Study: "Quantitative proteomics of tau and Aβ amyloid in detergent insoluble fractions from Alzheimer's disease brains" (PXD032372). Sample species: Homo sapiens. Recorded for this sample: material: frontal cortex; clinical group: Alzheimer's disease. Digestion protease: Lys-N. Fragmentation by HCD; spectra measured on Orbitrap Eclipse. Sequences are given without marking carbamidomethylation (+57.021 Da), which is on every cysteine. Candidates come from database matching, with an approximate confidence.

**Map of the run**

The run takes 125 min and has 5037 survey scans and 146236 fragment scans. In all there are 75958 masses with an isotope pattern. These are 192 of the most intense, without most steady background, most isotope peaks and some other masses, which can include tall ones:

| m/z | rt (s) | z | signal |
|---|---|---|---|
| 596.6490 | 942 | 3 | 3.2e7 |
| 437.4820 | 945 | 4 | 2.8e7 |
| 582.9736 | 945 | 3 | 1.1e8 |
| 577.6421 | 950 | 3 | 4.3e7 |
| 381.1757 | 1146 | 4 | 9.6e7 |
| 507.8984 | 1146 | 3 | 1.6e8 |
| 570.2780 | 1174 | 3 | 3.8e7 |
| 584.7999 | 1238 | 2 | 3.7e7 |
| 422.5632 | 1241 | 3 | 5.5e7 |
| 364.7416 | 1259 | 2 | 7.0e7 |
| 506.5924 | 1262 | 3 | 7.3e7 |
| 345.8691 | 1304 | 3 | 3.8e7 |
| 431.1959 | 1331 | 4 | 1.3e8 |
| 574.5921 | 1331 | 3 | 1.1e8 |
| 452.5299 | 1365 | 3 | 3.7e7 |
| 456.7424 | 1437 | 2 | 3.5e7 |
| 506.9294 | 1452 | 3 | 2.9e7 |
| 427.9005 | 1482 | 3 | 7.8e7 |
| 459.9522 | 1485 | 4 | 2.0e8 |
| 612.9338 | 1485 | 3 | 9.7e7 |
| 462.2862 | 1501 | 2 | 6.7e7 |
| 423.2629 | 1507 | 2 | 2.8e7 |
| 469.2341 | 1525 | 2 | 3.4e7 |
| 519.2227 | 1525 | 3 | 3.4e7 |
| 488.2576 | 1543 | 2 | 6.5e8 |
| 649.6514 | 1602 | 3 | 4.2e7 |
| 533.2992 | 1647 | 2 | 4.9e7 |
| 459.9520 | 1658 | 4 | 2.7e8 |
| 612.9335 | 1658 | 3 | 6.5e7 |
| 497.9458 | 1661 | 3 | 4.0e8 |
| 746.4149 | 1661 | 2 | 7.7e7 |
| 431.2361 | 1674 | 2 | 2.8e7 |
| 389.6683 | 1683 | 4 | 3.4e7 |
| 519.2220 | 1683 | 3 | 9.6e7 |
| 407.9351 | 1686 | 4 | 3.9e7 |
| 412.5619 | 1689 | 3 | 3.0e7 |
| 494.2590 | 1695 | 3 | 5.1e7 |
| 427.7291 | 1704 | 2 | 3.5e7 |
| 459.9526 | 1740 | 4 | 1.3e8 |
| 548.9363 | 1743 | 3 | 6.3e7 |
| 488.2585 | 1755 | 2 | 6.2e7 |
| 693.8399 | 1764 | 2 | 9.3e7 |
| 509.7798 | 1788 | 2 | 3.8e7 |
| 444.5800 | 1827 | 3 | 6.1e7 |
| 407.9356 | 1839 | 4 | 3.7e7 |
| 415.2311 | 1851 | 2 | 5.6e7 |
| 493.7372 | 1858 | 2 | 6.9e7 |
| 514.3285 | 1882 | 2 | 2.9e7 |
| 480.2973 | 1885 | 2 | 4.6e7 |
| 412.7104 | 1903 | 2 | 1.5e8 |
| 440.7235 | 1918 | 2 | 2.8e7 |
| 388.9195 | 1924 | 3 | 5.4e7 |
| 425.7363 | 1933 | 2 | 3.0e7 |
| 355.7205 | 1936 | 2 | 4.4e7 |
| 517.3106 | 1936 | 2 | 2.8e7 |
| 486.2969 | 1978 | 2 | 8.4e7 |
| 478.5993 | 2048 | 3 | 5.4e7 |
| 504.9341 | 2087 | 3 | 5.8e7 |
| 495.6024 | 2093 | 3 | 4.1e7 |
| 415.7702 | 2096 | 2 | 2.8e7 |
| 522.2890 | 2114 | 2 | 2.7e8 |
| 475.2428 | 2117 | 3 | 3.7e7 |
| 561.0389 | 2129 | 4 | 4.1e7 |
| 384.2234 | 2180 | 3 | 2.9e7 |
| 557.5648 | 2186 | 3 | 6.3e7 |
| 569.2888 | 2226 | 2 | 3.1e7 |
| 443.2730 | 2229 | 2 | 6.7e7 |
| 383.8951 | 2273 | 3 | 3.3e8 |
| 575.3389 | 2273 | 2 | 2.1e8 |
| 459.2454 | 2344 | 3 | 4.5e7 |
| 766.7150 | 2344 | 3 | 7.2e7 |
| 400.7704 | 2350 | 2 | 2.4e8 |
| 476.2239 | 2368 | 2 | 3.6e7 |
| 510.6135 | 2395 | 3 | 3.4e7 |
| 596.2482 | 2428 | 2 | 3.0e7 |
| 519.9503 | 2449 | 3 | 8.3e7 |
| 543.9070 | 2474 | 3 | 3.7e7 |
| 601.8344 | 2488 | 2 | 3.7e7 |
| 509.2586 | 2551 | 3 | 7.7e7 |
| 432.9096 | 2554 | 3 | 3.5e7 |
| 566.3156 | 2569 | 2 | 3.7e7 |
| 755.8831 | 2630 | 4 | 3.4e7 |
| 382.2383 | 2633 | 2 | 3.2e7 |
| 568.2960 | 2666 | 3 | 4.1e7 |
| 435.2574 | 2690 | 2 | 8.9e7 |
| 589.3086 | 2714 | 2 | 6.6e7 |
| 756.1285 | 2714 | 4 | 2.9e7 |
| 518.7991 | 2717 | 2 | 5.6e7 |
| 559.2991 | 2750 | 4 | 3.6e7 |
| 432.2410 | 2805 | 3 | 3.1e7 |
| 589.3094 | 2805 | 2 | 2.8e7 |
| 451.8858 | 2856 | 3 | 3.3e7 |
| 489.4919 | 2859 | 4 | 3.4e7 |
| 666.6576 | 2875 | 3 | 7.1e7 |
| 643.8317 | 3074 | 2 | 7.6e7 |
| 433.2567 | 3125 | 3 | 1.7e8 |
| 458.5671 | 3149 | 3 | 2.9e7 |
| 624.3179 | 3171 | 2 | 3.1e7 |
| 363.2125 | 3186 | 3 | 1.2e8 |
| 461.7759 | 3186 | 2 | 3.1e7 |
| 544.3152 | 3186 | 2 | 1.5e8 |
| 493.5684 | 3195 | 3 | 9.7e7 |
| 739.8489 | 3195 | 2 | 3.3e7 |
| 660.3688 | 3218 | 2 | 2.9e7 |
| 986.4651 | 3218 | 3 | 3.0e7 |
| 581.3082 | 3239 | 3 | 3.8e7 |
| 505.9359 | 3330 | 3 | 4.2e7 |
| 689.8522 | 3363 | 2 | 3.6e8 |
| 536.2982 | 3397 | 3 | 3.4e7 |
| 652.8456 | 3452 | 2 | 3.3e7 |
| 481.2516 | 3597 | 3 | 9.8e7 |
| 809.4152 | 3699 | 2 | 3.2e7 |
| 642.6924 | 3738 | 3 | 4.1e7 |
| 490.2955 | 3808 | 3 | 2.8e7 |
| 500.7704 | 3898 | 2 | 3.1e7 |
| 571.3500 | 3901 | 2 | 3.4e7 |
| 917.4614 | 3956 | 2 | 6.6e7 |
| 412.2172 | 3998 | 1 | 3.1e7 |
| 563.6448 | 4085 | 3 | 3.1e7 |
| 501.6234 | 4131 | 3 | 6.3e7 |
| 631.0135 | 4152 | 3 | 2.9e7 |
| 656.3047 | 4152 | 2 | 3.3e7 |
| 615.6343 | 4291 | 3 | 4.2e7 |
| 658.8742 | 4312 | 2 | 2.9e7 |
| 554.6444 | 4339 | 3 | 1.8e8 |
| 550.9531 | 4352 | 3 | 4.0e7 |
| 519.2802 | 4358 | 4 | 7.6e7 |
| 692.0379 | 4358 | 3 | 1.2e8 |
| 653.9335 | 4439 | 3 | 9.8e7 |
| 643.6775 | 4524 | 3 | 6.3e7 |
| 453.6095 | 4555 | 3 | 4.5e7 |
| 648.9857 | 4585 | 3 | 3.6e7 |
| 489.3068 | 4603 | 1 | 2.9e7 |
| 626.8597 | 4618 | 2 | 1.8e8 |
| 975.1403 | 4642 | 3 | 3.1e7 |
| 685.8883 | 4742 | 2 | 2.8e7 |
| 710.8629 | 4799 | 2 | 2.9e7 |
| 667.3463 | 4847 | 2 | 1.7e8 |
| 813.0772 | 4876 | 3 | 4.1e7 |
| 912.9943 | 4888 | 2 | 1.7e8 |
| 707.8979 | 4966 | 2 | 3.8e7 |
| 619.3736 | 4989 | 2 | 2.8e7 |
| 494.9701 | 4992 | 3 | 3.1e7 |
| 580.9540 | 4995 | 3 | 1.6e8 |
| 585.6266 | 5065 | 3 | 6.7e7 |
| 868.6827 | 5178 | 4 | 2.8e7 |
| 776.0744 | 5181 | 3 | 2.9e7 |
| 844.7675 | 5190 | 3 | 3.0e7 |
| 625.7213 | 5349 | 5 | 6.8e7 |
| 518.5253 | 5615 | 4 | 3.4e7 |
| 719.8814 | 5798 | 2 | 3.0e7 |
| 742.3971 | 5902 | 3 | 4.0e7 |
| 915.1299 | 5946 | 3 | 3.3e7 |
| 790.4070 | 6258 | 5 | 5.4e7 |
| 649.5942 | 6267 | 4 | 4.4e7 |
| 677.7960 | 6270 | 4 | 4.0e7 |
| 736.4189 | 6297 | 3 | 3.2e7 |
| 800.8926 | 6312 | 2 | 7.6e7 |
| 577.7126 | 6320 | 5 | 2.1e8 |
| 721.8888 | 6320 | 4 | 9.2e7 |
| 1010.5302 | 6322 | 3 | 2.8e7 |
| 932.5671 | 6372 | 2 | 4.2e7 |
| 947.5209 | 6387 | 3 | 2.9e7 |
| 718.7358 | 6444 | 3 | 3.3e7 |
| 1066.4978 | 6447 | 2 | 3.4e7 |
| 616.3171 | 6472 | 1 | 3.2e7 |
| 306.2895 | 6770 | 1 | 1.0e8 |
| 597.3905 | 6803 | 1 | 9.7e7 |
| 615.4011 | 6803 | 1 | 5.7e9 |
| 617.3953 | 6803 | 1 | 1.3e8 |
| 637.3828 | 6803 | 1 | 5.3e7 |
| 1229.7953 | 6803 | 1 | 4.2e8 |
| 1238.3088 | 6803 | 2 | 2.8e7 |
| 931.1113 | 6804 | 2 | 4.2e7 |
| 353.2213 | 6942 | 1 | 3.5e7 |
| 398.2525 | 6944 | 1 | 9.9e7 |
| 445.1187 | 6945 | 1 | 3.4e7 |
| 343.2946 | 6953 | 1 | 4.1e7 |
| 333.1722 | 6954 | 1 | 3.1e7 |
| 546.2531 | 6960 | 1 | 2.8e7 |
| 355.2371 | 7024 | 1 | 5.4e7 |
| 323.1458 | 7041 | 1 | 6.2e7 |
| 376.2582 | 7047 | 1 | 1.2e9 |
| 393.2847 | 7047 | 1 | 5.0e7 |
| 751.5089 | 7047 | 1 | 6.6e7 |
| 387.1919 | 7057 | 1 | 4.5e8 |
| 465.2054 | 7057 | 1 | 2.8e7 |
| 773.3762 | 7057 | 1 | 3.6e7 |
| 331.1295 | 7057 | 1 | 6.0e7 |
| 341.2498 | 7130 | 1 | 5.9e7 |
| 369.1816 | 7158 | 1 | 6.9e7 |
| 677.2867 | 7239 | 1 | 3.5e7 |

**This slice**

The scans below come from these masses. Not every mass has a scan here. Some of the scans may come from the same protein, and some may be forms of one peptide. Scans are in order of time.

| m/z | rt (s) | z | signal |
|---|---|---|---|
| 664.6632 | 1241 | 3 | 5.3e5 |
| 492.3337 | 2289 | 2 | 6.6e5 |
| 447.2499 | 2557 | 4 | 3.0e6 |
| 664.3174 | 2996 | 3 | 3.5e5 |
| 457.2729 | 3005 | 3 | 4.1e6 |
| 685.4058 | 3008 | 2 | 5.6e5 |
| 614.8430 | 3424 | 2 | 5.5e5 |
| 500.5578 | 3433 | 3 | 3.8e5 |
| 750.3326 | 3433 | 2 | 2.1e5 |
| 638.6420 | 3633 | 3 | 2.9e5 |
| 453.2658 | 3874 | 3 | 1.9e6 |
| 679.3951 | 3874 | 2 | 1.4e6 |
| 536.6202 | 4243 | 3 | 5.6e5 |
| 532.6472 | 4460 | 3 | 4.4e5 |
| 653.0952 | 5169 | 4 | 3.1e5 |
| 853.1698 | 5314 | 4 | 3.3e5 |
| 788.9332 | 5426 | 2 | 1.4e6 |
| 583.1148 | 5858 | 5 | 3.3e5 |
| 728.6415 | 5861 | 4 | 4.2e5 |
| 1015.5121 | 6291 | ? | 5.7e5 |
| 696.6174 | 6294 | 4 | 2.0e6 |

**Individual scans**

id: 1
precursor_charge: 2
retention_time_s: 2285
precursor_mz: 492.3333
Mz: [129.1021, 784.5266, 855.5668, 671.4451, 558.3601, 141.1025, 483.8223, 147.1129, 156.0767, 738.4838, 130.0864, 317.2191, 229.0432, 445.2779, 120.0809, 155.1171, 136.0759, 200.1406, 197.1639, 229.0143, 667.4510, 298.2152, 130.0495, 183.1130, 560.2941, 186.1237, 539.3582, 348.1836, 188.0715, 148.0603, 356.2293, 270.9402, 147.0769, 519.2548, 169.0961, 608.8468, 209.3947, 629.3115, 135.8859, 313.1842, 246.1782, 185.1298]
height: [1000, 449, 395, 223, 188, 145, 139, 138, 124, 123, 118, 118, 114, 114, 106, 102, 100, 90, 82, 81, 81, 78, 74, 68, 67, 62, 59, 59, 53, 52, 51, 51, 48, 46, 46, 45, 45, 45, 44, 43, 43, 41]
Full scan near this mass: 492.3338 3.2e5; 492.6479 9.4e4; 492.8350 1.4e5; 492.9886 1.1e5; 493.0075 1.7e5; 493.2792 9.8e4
Suggested sequence: KALLIQAVK
Confidence: 0.99
Lower-ranked matches: none found
From: Tumor protein p63-regulated gene 1-like protein (TPRG1L, Q5T0D9)
Interpreted peaks: y1-H2O = 129.10; y1-NH3 = 130.09; y1 = 147.11; b2-NH3 = 183.11; internal AL = 185.13; b2 = 200.14; y2 = 246.18; internal ALL = 298.22; y3 = 317.22; y4 = 445.28; p-NH3++ = 483.82; y5 = 558.36; b6 = 667.45; y6 = 671.45; b7 = 738.48; y7 = 784.53; y8 = 855.57

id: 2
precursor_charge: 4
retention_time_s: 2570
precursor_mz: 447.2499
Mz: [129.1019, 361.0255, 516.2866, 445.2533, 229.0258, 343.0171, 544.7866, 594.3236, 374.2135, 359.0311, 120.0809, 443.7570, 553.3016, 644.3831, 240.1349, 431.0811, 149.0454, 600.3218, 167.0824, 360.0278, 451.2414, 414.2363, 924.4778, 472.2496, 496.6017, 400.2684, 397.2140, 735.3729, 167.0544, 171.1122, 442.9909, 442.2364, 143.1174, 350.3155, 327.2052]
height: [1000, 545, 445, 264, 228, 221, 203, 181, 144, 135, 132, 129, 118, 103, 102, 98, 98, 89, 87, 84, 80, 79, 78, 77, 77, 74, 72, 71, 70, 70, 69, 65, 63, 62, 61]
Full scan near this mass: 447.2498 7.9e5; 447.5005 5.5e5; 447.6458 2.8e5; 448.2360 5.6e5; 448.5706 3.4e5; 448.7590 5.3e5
Suggested sequence: no peptide assigned

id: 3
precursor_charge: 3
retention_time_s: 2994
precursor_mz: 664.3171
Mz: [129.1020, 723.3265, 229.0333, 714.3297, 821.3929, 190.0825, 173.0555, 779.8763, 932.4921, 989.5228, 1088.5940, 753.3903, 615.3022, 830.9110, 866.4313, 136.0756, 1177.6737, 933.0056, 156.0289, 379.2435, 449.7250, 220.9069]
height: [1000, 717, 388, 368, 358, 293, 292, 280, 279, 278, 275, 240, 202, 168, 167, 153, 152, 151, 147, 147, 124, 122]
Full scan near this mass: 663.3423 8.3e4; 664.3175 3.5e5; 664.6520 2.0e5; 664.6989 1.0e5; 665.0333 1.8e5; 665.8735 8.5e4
Suggested sequence: KLHTTGDLTM(ox)DTDLTAANG
Confidence: 0.90
Lower-ranked matches: none found
From: Heat shock 70 kDa protein 12A (HSPA12A, O43301)
Interpreted peaks: y2-NH3 = 173.06; y2 = 190.08; b3 = 379.24; b11++ = 615.30; b13-H2O++ = 714.33; b13++ = 723.33; b7 = 753.39; b14++ = 779.88; b15-H2O++ = 821.39

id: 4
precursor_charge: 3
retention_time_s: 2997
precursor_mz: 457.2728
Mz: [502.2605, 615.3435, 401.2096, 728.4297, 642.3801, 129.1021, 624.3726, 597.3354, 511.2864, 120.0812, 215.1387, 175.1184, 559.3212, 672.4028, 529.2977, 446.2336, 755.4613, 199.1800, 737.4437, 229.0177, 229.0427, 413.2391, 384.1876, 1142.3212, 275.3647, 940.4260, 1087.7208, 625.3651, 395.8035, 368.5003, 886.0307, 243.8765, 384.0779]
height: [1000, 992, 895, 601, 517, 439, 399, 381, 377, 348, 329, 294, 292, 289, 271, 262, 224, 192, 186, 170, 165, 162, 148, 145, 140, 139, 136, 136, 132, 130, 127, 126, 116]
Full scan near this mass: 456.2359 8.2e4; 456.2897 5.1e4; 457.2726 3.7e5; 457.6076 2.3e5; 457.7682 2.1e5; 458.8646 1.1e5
Suggested sequence: KTPTTILLTPER
Confidence: 0.99
Lower-ranked matches: none found
From: Heat shock 70 kDa protein 12A (HSPA12A, O43301)
Interpreted peaks: y1 = 175.12; internal TI = 215.14; y3-NH3 = 384.19; y3 = 401.21; internal PTTI = 413.24; y4 = 502.26; b5-H2O = 511.29; b5 = 529.30; y5-H2O = 597.34; y5 = 615.34; b6-H2O = 624.37; b6 = 642.38; y6 = 728.43; b7 = 755.46

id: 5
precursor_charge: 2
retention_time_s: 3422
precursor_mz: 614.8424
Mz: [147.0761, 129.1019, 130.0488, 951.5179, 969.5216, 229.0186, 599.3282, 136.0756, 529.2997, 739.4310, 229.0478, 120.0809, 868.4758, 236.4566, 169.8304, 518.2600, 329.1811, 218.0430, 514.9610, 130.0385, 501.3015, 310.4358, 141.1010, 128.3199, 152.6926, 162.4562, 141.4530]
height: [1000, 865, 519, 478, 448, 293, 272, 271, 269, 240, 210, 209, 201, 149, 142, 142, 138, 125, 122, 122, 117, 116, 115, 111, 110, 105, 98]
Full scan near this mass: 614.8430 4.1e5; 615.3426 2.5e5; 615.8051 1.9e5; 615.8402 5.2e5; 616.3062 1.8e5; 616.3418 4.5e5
Suggested sequence: KIEGTPLETIQ
Confidence: 0.99
Lower-ranked matches: none found
From: NADH dehydrogenase [ubiquinone] 1 beta subcomplex subunit 3 (NDUFB3, O43676)
Interpreted peaks: y1-NH3 = 130.05; y1 = 147.08; a5 = 501.30; b5 = 529.30; b7 = 739.43; b8 = 868.48; b9-H2O = 951.52; b9 = 969.52

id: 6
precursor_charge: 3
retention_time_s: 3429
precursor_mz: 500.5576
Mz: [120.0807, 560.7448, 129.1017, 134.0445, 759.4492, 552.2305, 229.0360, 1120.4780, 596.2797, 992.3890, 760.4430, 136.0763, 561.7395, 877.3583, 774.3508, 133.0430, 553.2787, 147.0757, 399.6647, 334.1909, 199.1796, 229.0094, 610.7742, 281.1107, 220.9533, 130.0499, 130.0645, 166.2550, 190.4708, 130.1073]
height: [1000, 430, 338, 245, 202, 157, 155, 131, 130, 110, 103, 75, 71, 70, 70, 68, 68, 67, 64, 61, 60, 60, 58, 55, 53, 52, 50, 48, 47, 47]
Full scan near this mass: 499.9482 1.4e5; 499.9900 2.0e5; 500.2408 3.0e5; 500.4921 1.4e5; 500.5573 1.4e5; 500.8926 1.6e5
Suggested sequence: KDGTRWCTDVFD
Confidence: 0.90
Lower-ranked matches: none found
From: Heat shock 70 kDa protein 12A (HSPA12A, O43301)
Interpreted peaks: imm F = 120.08; imm C(cam) = 133.04; y1 = 134.04; y2 = 281.11; b9-NH3++ = 552.23; b9++ = 560.74; b9 = 1120.48

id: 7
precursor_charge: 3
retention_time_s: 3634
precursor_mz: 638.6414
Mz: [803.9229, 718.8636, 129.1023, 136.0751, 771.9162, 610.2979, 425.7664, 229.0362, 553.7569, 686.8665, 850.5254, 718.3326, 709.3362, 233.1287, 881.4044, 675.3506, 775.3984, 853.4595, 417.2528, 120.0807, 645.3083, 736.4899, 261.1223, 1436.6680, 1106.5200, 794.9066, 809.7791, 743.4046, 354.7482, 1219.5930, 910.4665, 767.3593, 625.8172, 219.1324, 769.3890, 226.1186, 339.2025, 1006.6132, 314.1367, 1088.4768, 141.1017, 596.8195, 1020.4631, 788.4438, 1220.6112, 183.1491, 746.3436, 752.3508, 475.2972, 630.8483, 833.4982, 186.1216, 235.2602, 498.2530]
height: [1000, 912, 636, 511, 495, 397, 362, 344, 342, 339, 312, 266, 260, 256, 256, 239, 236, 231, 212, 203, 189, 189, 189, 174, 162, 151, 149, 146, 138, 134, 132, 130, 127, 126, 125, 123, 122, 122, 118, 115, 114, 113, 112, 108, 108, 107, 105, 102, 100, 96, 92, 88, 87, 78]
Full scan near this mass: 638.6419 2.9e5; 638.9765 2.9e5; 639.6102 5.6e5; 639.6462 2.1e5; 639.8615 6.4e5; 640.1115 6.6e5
Suggested sequence: KLDHEEEPQLSEPYLS
Confidence: 0.90
Lower-ranked matches: none found
From: Ganglioside-induced differentiation-associated protein 1-like 1 (GDAP1L1, Q96MZ0)
Interpreted peaks: imm Y = 136.08; y2 = 219.13; b3-H2O = 339.20; b9++ = 553.76; b10++ = 610.30; b11-NH3++ = 645.31; b12-H2O++ = 709.34; b12++ = 718.33; b6 = 752.35; b7 = 881.40; b9 = 1106.52; b10 = 1219.59

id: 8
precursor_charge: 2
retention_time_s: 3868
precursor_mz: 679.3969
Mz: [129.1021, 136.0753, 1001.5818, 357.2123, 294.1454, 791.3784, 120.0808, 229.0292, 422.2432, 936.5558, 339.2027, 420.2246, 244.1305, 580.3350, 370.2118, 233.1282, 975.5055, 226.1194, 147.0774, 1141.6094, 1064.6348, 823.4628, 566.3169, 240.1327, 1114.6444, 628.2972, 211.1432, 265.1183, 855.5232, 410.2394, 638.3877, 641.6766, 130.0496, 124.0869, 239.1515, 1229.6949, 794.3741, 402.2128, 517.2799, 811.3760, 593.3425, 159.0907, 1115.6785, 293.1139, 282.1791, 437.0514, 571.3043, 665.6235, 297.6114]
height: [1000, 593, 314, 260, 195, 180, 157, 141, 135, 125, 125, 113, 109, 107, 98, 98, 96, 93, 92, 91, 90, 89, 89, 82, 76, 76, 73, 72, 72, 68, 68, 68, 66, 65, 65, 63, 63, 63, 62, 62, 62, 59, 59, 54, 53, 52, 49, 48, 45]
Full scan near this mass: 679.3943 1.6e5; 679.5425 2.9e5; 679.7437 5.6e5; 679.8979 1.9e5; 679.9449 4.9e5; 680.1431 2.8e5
Suggested sequence: KDLPLAQGIKFQ
Confidence: 0.99
Lower-ranked matches: none found
From: Alpha-aminoadipic semialdehyde dehydrogenase (ALDH7A1, P49419)
Interpreted peaks: imm F = 120.08; y1-NH3 = 130.05; y1 = 147.08; b2-H2O = 226.12; b2 = 244.13; y2 = 294.15; b3-H2O = 339.20; b3 = 357.21; internal LAQG = 370.21; internal PLAQ = 410.24; y3 = 422.24; b6 = 638.39; b8 = 823.46; b9 = 936.56; y9 = 1001.58; b10 = 1064.63; y10 = 1114.64; y11 = 1229.69

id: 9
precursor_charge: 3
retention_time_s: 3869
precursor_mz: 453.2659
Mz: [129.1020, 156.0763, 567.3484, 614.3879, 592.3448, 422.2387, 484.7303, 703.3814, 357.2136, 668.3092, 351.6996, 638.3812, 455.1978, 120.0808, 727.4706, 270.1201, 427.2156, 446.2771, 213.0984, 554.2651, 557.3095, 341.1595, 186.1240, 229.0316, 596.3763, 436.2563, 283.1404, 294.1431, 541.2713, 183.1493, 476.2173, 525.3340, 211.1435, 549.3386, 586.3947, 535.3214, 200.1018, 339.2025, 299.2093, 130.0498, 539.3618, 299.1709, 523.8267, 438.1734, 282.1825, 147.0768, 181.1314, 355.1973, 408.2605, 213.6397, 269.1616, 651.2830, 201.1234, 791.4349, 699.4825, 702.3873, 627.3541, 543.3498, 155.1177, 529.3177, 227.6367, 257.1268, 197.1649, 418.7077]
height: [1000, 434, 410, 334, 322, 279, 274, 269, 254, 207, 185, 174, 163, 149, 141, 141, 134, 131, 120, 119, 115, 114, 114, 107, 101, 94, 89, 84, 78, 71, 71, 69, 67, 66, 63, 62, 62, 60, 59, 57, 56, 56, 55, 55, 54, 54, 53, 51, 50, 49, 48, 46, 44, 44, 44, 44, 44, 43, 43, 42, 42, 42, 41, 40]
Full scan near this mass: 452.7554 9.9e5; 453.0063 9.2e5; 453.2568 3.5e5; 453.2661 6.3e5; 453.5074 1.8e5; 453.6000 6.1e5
The same neutral mass as scan 8, at another charge and at about the same time. Shared peaks include that scan's b3, b6, y1, y2 and y3.
Suggested sequence: KDLPLAQGIKFQ
Confidence: 0.99
Lower-ranked matches: none found
From: Alpha-aminoadipic semialdehyde dehydrogenase (ALDH7A1, P49419)
Interpreted peaks: imm F = 120.08; y1-NH3 = 130.05; y1 = 147.08; b4++ = 227.64; internal PLA = 282.18; y2 = 294.14; internal QGI = 299.17; internal GIK = 299.21; b3-H2O = 339.20; b3 = 357.21; y3 = 422.24; b4-H2O = 436.26; internal GIKF = 446.28; b10-H2O++ = 523.83; y4 = 535.32; b5-H2O = 549.34; b5 = 567.35; y5 = 592.34; b6 = 638.38; y6-NH3 = 703.38; y7 = 791.43

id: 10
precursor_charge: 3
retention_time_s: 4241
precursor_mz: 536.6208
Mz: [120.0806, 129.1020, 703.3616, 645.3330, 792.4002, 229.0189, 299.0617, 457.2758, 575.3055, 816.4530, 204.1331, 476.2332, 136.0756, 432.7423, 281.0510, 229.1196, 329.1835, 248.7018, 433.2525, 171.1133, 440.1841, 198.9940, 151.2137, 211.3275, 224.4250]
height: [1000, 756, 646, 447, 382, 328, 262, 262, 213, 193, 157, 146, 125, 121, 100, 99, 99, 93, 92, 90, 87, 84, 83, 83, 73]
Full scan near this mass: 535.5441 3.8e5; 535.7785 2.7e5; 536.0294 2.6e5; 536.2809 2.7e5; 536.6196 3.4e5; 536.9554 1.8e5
Suggested sequence: KQAVSMFLGAVEEAK
Confidence: 0.90
Lower-ranked matches: none found
From: Alpha-aminoadipic semialdehyde dehydrogenase (ALDH7A1, P49419)
Interpreted peaks: b2-H2O++ = 120.08; y1-H2O = 129.10; internal AV = 171.11; internal VE = 229.12; y3-H2O = 329.18; y4 = 476.23; y5 = 575.31; b6 = 645.33; y7 = 703.36; b7 = 792.40; y8 = 816.45

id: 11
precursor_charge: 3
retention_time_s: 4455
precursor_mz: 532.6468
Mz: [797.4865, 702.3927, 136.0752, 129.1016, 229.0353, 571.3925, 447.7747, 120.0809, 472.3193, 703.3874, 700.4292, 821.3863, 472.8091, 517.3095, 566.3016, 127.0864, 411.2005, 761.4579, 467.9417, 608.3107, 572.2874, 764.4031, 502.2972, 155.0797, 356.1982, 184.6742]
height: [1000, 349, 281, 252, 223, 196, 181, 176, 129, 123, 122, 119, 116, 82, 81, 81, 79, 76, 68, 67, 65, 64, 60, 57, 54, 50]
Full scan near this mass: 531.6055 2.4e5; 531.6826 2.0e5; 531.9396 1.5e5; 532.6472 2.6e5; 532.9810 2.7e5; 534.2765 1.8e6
Suggested sequence: KQFIQGPPEVIRAL
Confidence: 0.90
Lower-ranked matches: none found
From: Ethylmalonyl-CoA decarboxylase (ECHDC1, Q9NTX5)
Interpreted peaks: b2-H2O++ = 120.08; internal GP-CO = 127.09; internal GP = 155.08; y8++ = 447.77; y4 = 472.32; b4 = 517.31; y5 = 571.39; y6 = 700.43; b6 = 702.39; y7 = 797.49

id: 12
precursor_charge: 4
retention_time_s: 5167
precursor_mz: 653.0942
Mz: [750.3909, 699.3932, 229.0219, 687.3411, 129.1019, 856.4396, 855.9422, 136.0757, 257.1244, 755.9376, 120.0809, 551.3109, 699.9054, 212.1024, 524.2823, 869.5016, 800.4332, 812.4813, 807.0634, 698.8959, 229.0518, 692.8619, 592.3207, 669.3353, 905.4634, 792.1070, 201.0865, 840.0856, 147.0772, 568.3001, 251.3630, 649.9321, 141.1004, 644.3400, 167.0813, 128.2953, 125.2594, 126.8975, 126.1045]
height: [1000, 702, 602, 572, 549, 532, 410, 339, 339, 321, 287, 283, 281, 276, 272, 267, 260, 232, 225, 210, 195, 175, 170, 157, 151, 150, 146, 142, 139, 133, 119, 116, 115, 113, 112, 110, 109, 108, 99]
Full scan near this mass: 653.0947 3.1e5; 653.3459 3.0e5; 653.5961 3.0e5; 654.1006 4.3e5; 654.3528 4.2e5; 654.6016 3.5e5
Suggested sequence: KAYAQIRVGNPWDPNVLYGPLHT
Confidence: 0.90
Lower-ranked matches: none found
From: Alpha-aminoadipic semialdehyde dehydrogenase (ALDH7A1, P49419)
Interpreted peaks: imm Y = 136.08; y2 = 257.12; y5 = 524.28; b10++ = 551.31; internal PNVLYG = 644.34; y6-H2O = 669.34; y6 = 687.34; b13++ = 750.39; y7 = 800.43; b15++ = 855.94; b15++ isotope = 856.44; b16++ = 905.46

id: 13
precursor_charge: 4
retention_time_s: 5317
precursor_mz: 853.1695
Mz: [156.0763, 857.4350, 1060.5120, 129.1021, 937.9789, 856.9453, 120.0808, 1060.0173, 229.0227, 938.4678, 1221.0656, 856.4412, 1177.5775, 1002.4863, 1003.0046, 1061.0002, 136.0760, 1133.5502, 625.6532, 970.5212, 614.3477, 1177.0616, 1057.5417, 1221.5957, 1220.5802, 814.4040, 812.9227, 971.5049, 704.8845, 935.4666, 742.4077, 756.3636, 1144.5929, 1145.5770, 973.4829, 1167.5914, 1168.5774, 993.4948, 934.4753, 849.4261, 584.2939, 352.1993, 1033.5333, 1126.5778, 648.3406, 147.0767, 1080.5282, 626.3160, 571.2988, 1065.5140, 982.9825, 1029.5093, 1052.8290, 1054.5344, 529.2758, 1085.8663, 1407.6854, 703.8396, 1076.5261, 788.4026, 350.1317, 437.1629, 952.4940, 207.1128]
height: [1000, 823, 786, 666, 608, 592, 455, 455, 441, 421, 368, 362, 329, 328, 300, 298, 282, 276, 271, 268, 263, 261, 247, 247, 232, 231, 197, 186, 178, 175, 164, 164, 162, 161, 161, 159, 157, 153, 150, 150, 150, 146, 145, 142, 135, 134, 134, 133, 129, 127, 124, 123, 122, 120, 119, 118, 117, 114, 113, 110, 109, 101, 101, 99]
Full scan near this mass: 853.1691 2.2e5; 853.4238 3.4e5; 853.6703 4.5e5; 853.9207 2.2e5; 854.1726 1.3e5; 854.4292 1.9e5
Suggested sequence: KLGESVQDLSSFDEYSSELKSGRLEWSPVH
Confidence: 0.99
Lower-ranked matches: none found
From: V-type proton ATPase subunit H (ATP6V1H, Q9UI12)
Interpreted peaks: imm F = 120.08; imm Y = 136.08; y1 = 156.08; internal SFD = 350.13; y3 = 352.20; internal SSFD = 437.16; b10++ = 529.28; y15+++ = 571.30; y10++ = 584.29; b6 = 614.35; y16+++ = 625.65; y11++ = 648.34; b13++ = 703.84; y12++ = 704.88; b7 = 742.41; y14++ = 812.92; y7-H2O = 849.43; y15++ = 856.44; y15++ isotope = 856.95; b8 = 857.44; y16++ = 937.98; b9-H2O = 952.49; b9 = 970.52; y17-H2O++ = 993.49; y17++ = 1002.49; b10 = 1057.54; y18++ = 1060.02; y18++ isotope = 1060.51; b11-H2O = 1126.58; y19++ = 1133.55; b11 = 1144.59; y10 = 1167.59; y20++ = 1177.06; y21++ = 1220.58

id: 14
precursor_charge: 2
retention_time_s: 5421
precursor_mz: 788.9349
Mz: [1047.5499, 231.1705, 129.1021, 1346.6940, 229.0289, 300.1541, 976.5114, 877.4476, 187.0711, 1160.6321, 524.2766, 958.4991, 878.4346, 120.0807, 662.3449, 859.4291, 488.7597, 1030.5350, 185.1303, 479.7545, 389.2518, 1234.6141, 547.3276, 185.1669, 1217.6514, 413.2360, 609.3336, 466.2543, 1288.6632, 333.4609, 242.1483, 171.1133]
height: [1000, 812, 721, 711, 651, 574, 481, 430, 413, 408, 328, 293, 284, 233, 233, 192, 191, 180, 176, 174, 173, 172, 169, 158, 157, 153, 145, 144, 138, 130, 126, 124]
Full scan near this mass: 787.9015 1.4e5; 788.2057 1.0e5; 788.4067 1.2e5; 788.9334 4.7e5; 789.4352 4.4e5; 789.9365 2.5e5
Suggested sequence: KFISADQSVALGELV
Confidence: 0.99
Lower-ranked matches: none found
From: Heat shock 70 kDa protein 12A (HSPA12A, O43301)
Interpreted peaks: imm F = 120.08; internal VA = 171.11; internal AL = 185.13; internal AD = 187.07; y2 = 231.17; internal ALG = 242.15; internal LGE = 300.15; b3 = 389.25; b9-H2O++ = 479.75; b9++ = 488.76; b10++ = 524.28; b5 = 547.33; b12++ = 609.33; b6 = 662.34; b8-H2O = 859.43; b8 = 877.45; b9-H2O = 958.50; b9 = 976.51; y10 = 1030.54; b10 = 1047.55; b11 = 1160.63; b12 = 1217.65; b13 = 1346.69

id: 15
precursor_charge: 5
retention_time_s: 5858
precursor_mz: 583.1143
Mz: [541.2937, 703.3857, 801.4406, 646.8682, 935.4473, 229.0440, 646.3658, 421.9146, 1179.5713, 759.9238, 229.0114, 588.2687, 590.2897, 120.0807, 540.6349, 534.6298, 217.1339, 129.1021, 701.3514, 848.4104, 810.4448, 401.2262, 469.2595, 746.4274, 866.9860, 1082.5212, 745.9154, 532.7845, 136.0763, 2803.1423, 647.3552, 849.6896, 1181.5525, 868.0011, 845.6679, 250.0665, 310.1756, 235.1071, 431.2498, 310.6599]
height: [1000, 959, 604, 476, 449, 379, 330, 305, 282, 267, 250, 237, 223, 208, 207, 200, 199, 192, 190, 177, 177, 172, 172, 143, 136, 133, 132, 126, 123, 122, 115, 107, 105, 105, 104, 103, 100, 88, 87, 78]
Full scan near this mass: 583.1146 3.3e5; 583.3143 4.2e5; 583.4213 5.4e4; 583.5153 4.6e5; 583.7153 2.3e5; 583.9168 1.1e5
Suggested sequence: KRAAAPDRTNPLNITLPFSFIDYYK
Confidence: 0.99
Lower-ranked matches: none found
From: Heat shock 70 kDa protein 12A (HSPA12A, O43301)
Interpreted peaks: imm F = 120.08; y1-H2O = 129.10; imm Y = 136.08; internal FS = 235.11; y2 = 310.18; b12+++ = 431.25; b13+++ = 469.26; b10-NH3++ = 532.78; b15+++ = 540.63; b10++ = 541.29; y4 = 588.27; y9++ = 590.29; b12++ = 646.37; b12++ isotope = 646.87; y5 = 701.35; b13++ = 703.39; b14++ = 759.92; b15-H2O++ = 801.44; b15++ = 810.44; y6 = 848.41; b16++ = 866.99; y7 = 935.45; y8 = 1082.52; y9 = 1179.57

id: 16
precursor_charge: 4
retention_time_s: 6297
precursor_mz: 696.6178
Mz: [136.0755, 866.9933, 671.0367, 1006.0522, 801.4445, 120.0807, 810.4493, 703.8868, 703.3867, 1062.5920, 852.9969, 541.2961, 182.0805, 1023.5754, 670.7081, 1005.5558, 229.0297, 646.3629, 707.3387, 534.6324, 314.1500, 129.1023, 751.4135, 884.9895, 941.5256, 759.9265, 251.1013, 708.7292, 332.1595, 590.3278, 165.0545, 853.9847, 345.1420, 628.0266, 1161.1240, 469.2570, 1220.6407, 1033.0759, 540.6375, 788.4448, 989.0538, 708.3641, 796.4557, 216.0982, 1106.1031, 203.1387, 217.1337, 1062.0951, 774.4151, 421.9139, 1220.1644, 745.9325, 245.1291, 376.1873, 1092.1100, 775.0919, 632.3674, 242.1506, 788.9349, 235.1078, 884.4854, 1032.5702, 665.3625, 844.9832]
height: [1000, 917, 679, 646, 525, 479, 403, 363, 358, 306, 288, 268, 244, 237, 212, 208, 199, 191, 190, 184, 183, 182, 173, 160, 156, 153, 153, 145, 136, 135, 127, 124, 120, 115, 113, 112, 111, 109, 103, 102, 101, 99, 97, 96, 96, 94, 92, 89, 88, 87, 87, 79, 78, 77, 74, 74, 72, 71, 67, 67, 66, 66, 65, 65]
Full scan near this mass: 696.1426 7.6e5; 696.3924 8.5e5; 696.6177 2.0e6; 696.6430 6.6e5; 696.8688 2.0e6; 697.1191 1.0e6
Relative to scan 15, the neutral mass is about 128.09 Da lighter. The peaks in common include scan 15's b10++, b12++, b13++, b13+++, b14++, b15++, b15+++ and b16++. Moved by the same mass: that scan's y2 to 182.08 (y1 here).
Suggested sequence: KRAAAPDRTNPLNITLPFSFIDYY
Confidence: 0.90
Lower-ranked matches: none found
From: Heat shock 70 kDa protein 12A (HSPA12A, O43301)
Interpreted peaks: imm F = 120.08; imm Y = 136.08; y1 = 182.08; internal TN = 216.10; internal PF-CO = 217.13; internal FS = 235.11; internal PF = 245.13; internal PFS-H2O = 314.15; internal PFS = 332.16; y2 = 345.14; internal FID = 376.19; b13+++ = 469.26; b15+++ = 540.64; b10++ = 541.30; b12++ = 646.36; b13++ = 703.39; b13++ isotope = 703.89; internal PFSFID = 707.34; b14-NH3++ = 751.41; b14++ = 759.93; b15-H2O++ = 801.44; b15++ = 810.45; b16++ = 866.99; b18++ = 989.05; b19-H2O++ = 1023.58; b19++ = 1032.57; b19++ isotope = 1033.08; b20++ = 1106.10; b22++ = 1220.16

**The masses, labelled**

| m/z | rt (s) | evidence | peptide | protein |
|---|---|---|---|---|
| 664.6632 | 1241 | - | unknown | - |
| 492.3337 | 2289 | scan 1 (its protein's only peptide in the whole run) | KALLIQAVK | TPRG1L (rests on one peptide) |
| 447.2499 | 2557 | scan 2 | unknown | - |
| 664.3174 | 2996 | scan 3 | KLHTTGDLTM(ox)DTDLTAANG | HSPA12A |
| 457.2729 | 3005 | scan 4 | KTPTTILLTPER | HSPA12A |
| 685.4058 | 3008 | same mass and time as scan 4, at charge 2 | KTPTTILLTPER | HSPA12A |
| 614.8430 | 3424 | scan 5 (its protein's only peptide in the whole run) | KIEGTPLETIQ | NDUFB3 (rests on one peptide) |
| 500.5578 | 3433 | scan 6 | KDGTRWCTDVFD | HSPA12A |
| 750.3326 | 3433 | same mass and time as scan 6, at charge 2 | KDGTRWCTDVFD | HSPA12A |
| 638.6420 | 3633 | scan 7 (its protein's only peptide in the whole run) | KLDHEEEPQLSEPYLS | GDAP1L1 (rests on one peptide) |
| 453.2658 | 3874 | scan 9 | KDLPLAQGIKFQ | ALDH7A1 |
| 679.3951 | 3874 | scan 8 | KDLPLAQGIKFQ | ALDH7A1 |
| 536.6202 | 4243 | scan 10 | KQAVSMFLGAVEEAK | ALDH7A1 |
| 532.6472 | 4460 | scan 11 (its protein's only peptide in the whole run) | KQFIQGPPEVIRAL | ECHDC1 (rests on one peptide) |
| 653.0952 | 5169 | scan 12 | KAYAQIRVGNPWDPNVLYGPLHT | ALDH7A1 |
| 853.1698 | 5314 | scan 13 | KLGESVQDLSSFDEYSSELKSGRLEWSPVH | ATP6V1H |
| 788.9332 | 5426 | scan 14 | KFISADQSVALGELV | HSPA12A |
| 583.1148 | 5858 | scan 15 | KRAAAPDRTNPLNITLPFSFIDYYK | HSPA12A |
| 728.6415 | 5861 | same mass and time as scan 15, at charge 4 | KRAAAPDRTNPLNITLPFSFIDYYK | HSPA12A |
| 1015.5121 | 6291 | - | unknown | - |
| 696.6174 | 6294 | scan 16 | KRAAAPDRTNPLNITLPFSFIDYY | HSPA12A |

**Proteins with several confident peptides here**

- Scans 3, 4, 6, 14, 15 and 16: 6 peptides of Heat shock 70 kDa protein 12A (HSPA12A, O43301). These scans cover residues 98-109, 142-160, 390-414 and 558-584 of its 675 residues.
- Scans 8, 9, 10 and 12: 3 peptides of Alpha-aminoadipic semialdehyde dehydrogenase (ALDH7A1, P49419). These scans cover residues 352-389 and 528-539 of its 539 residues.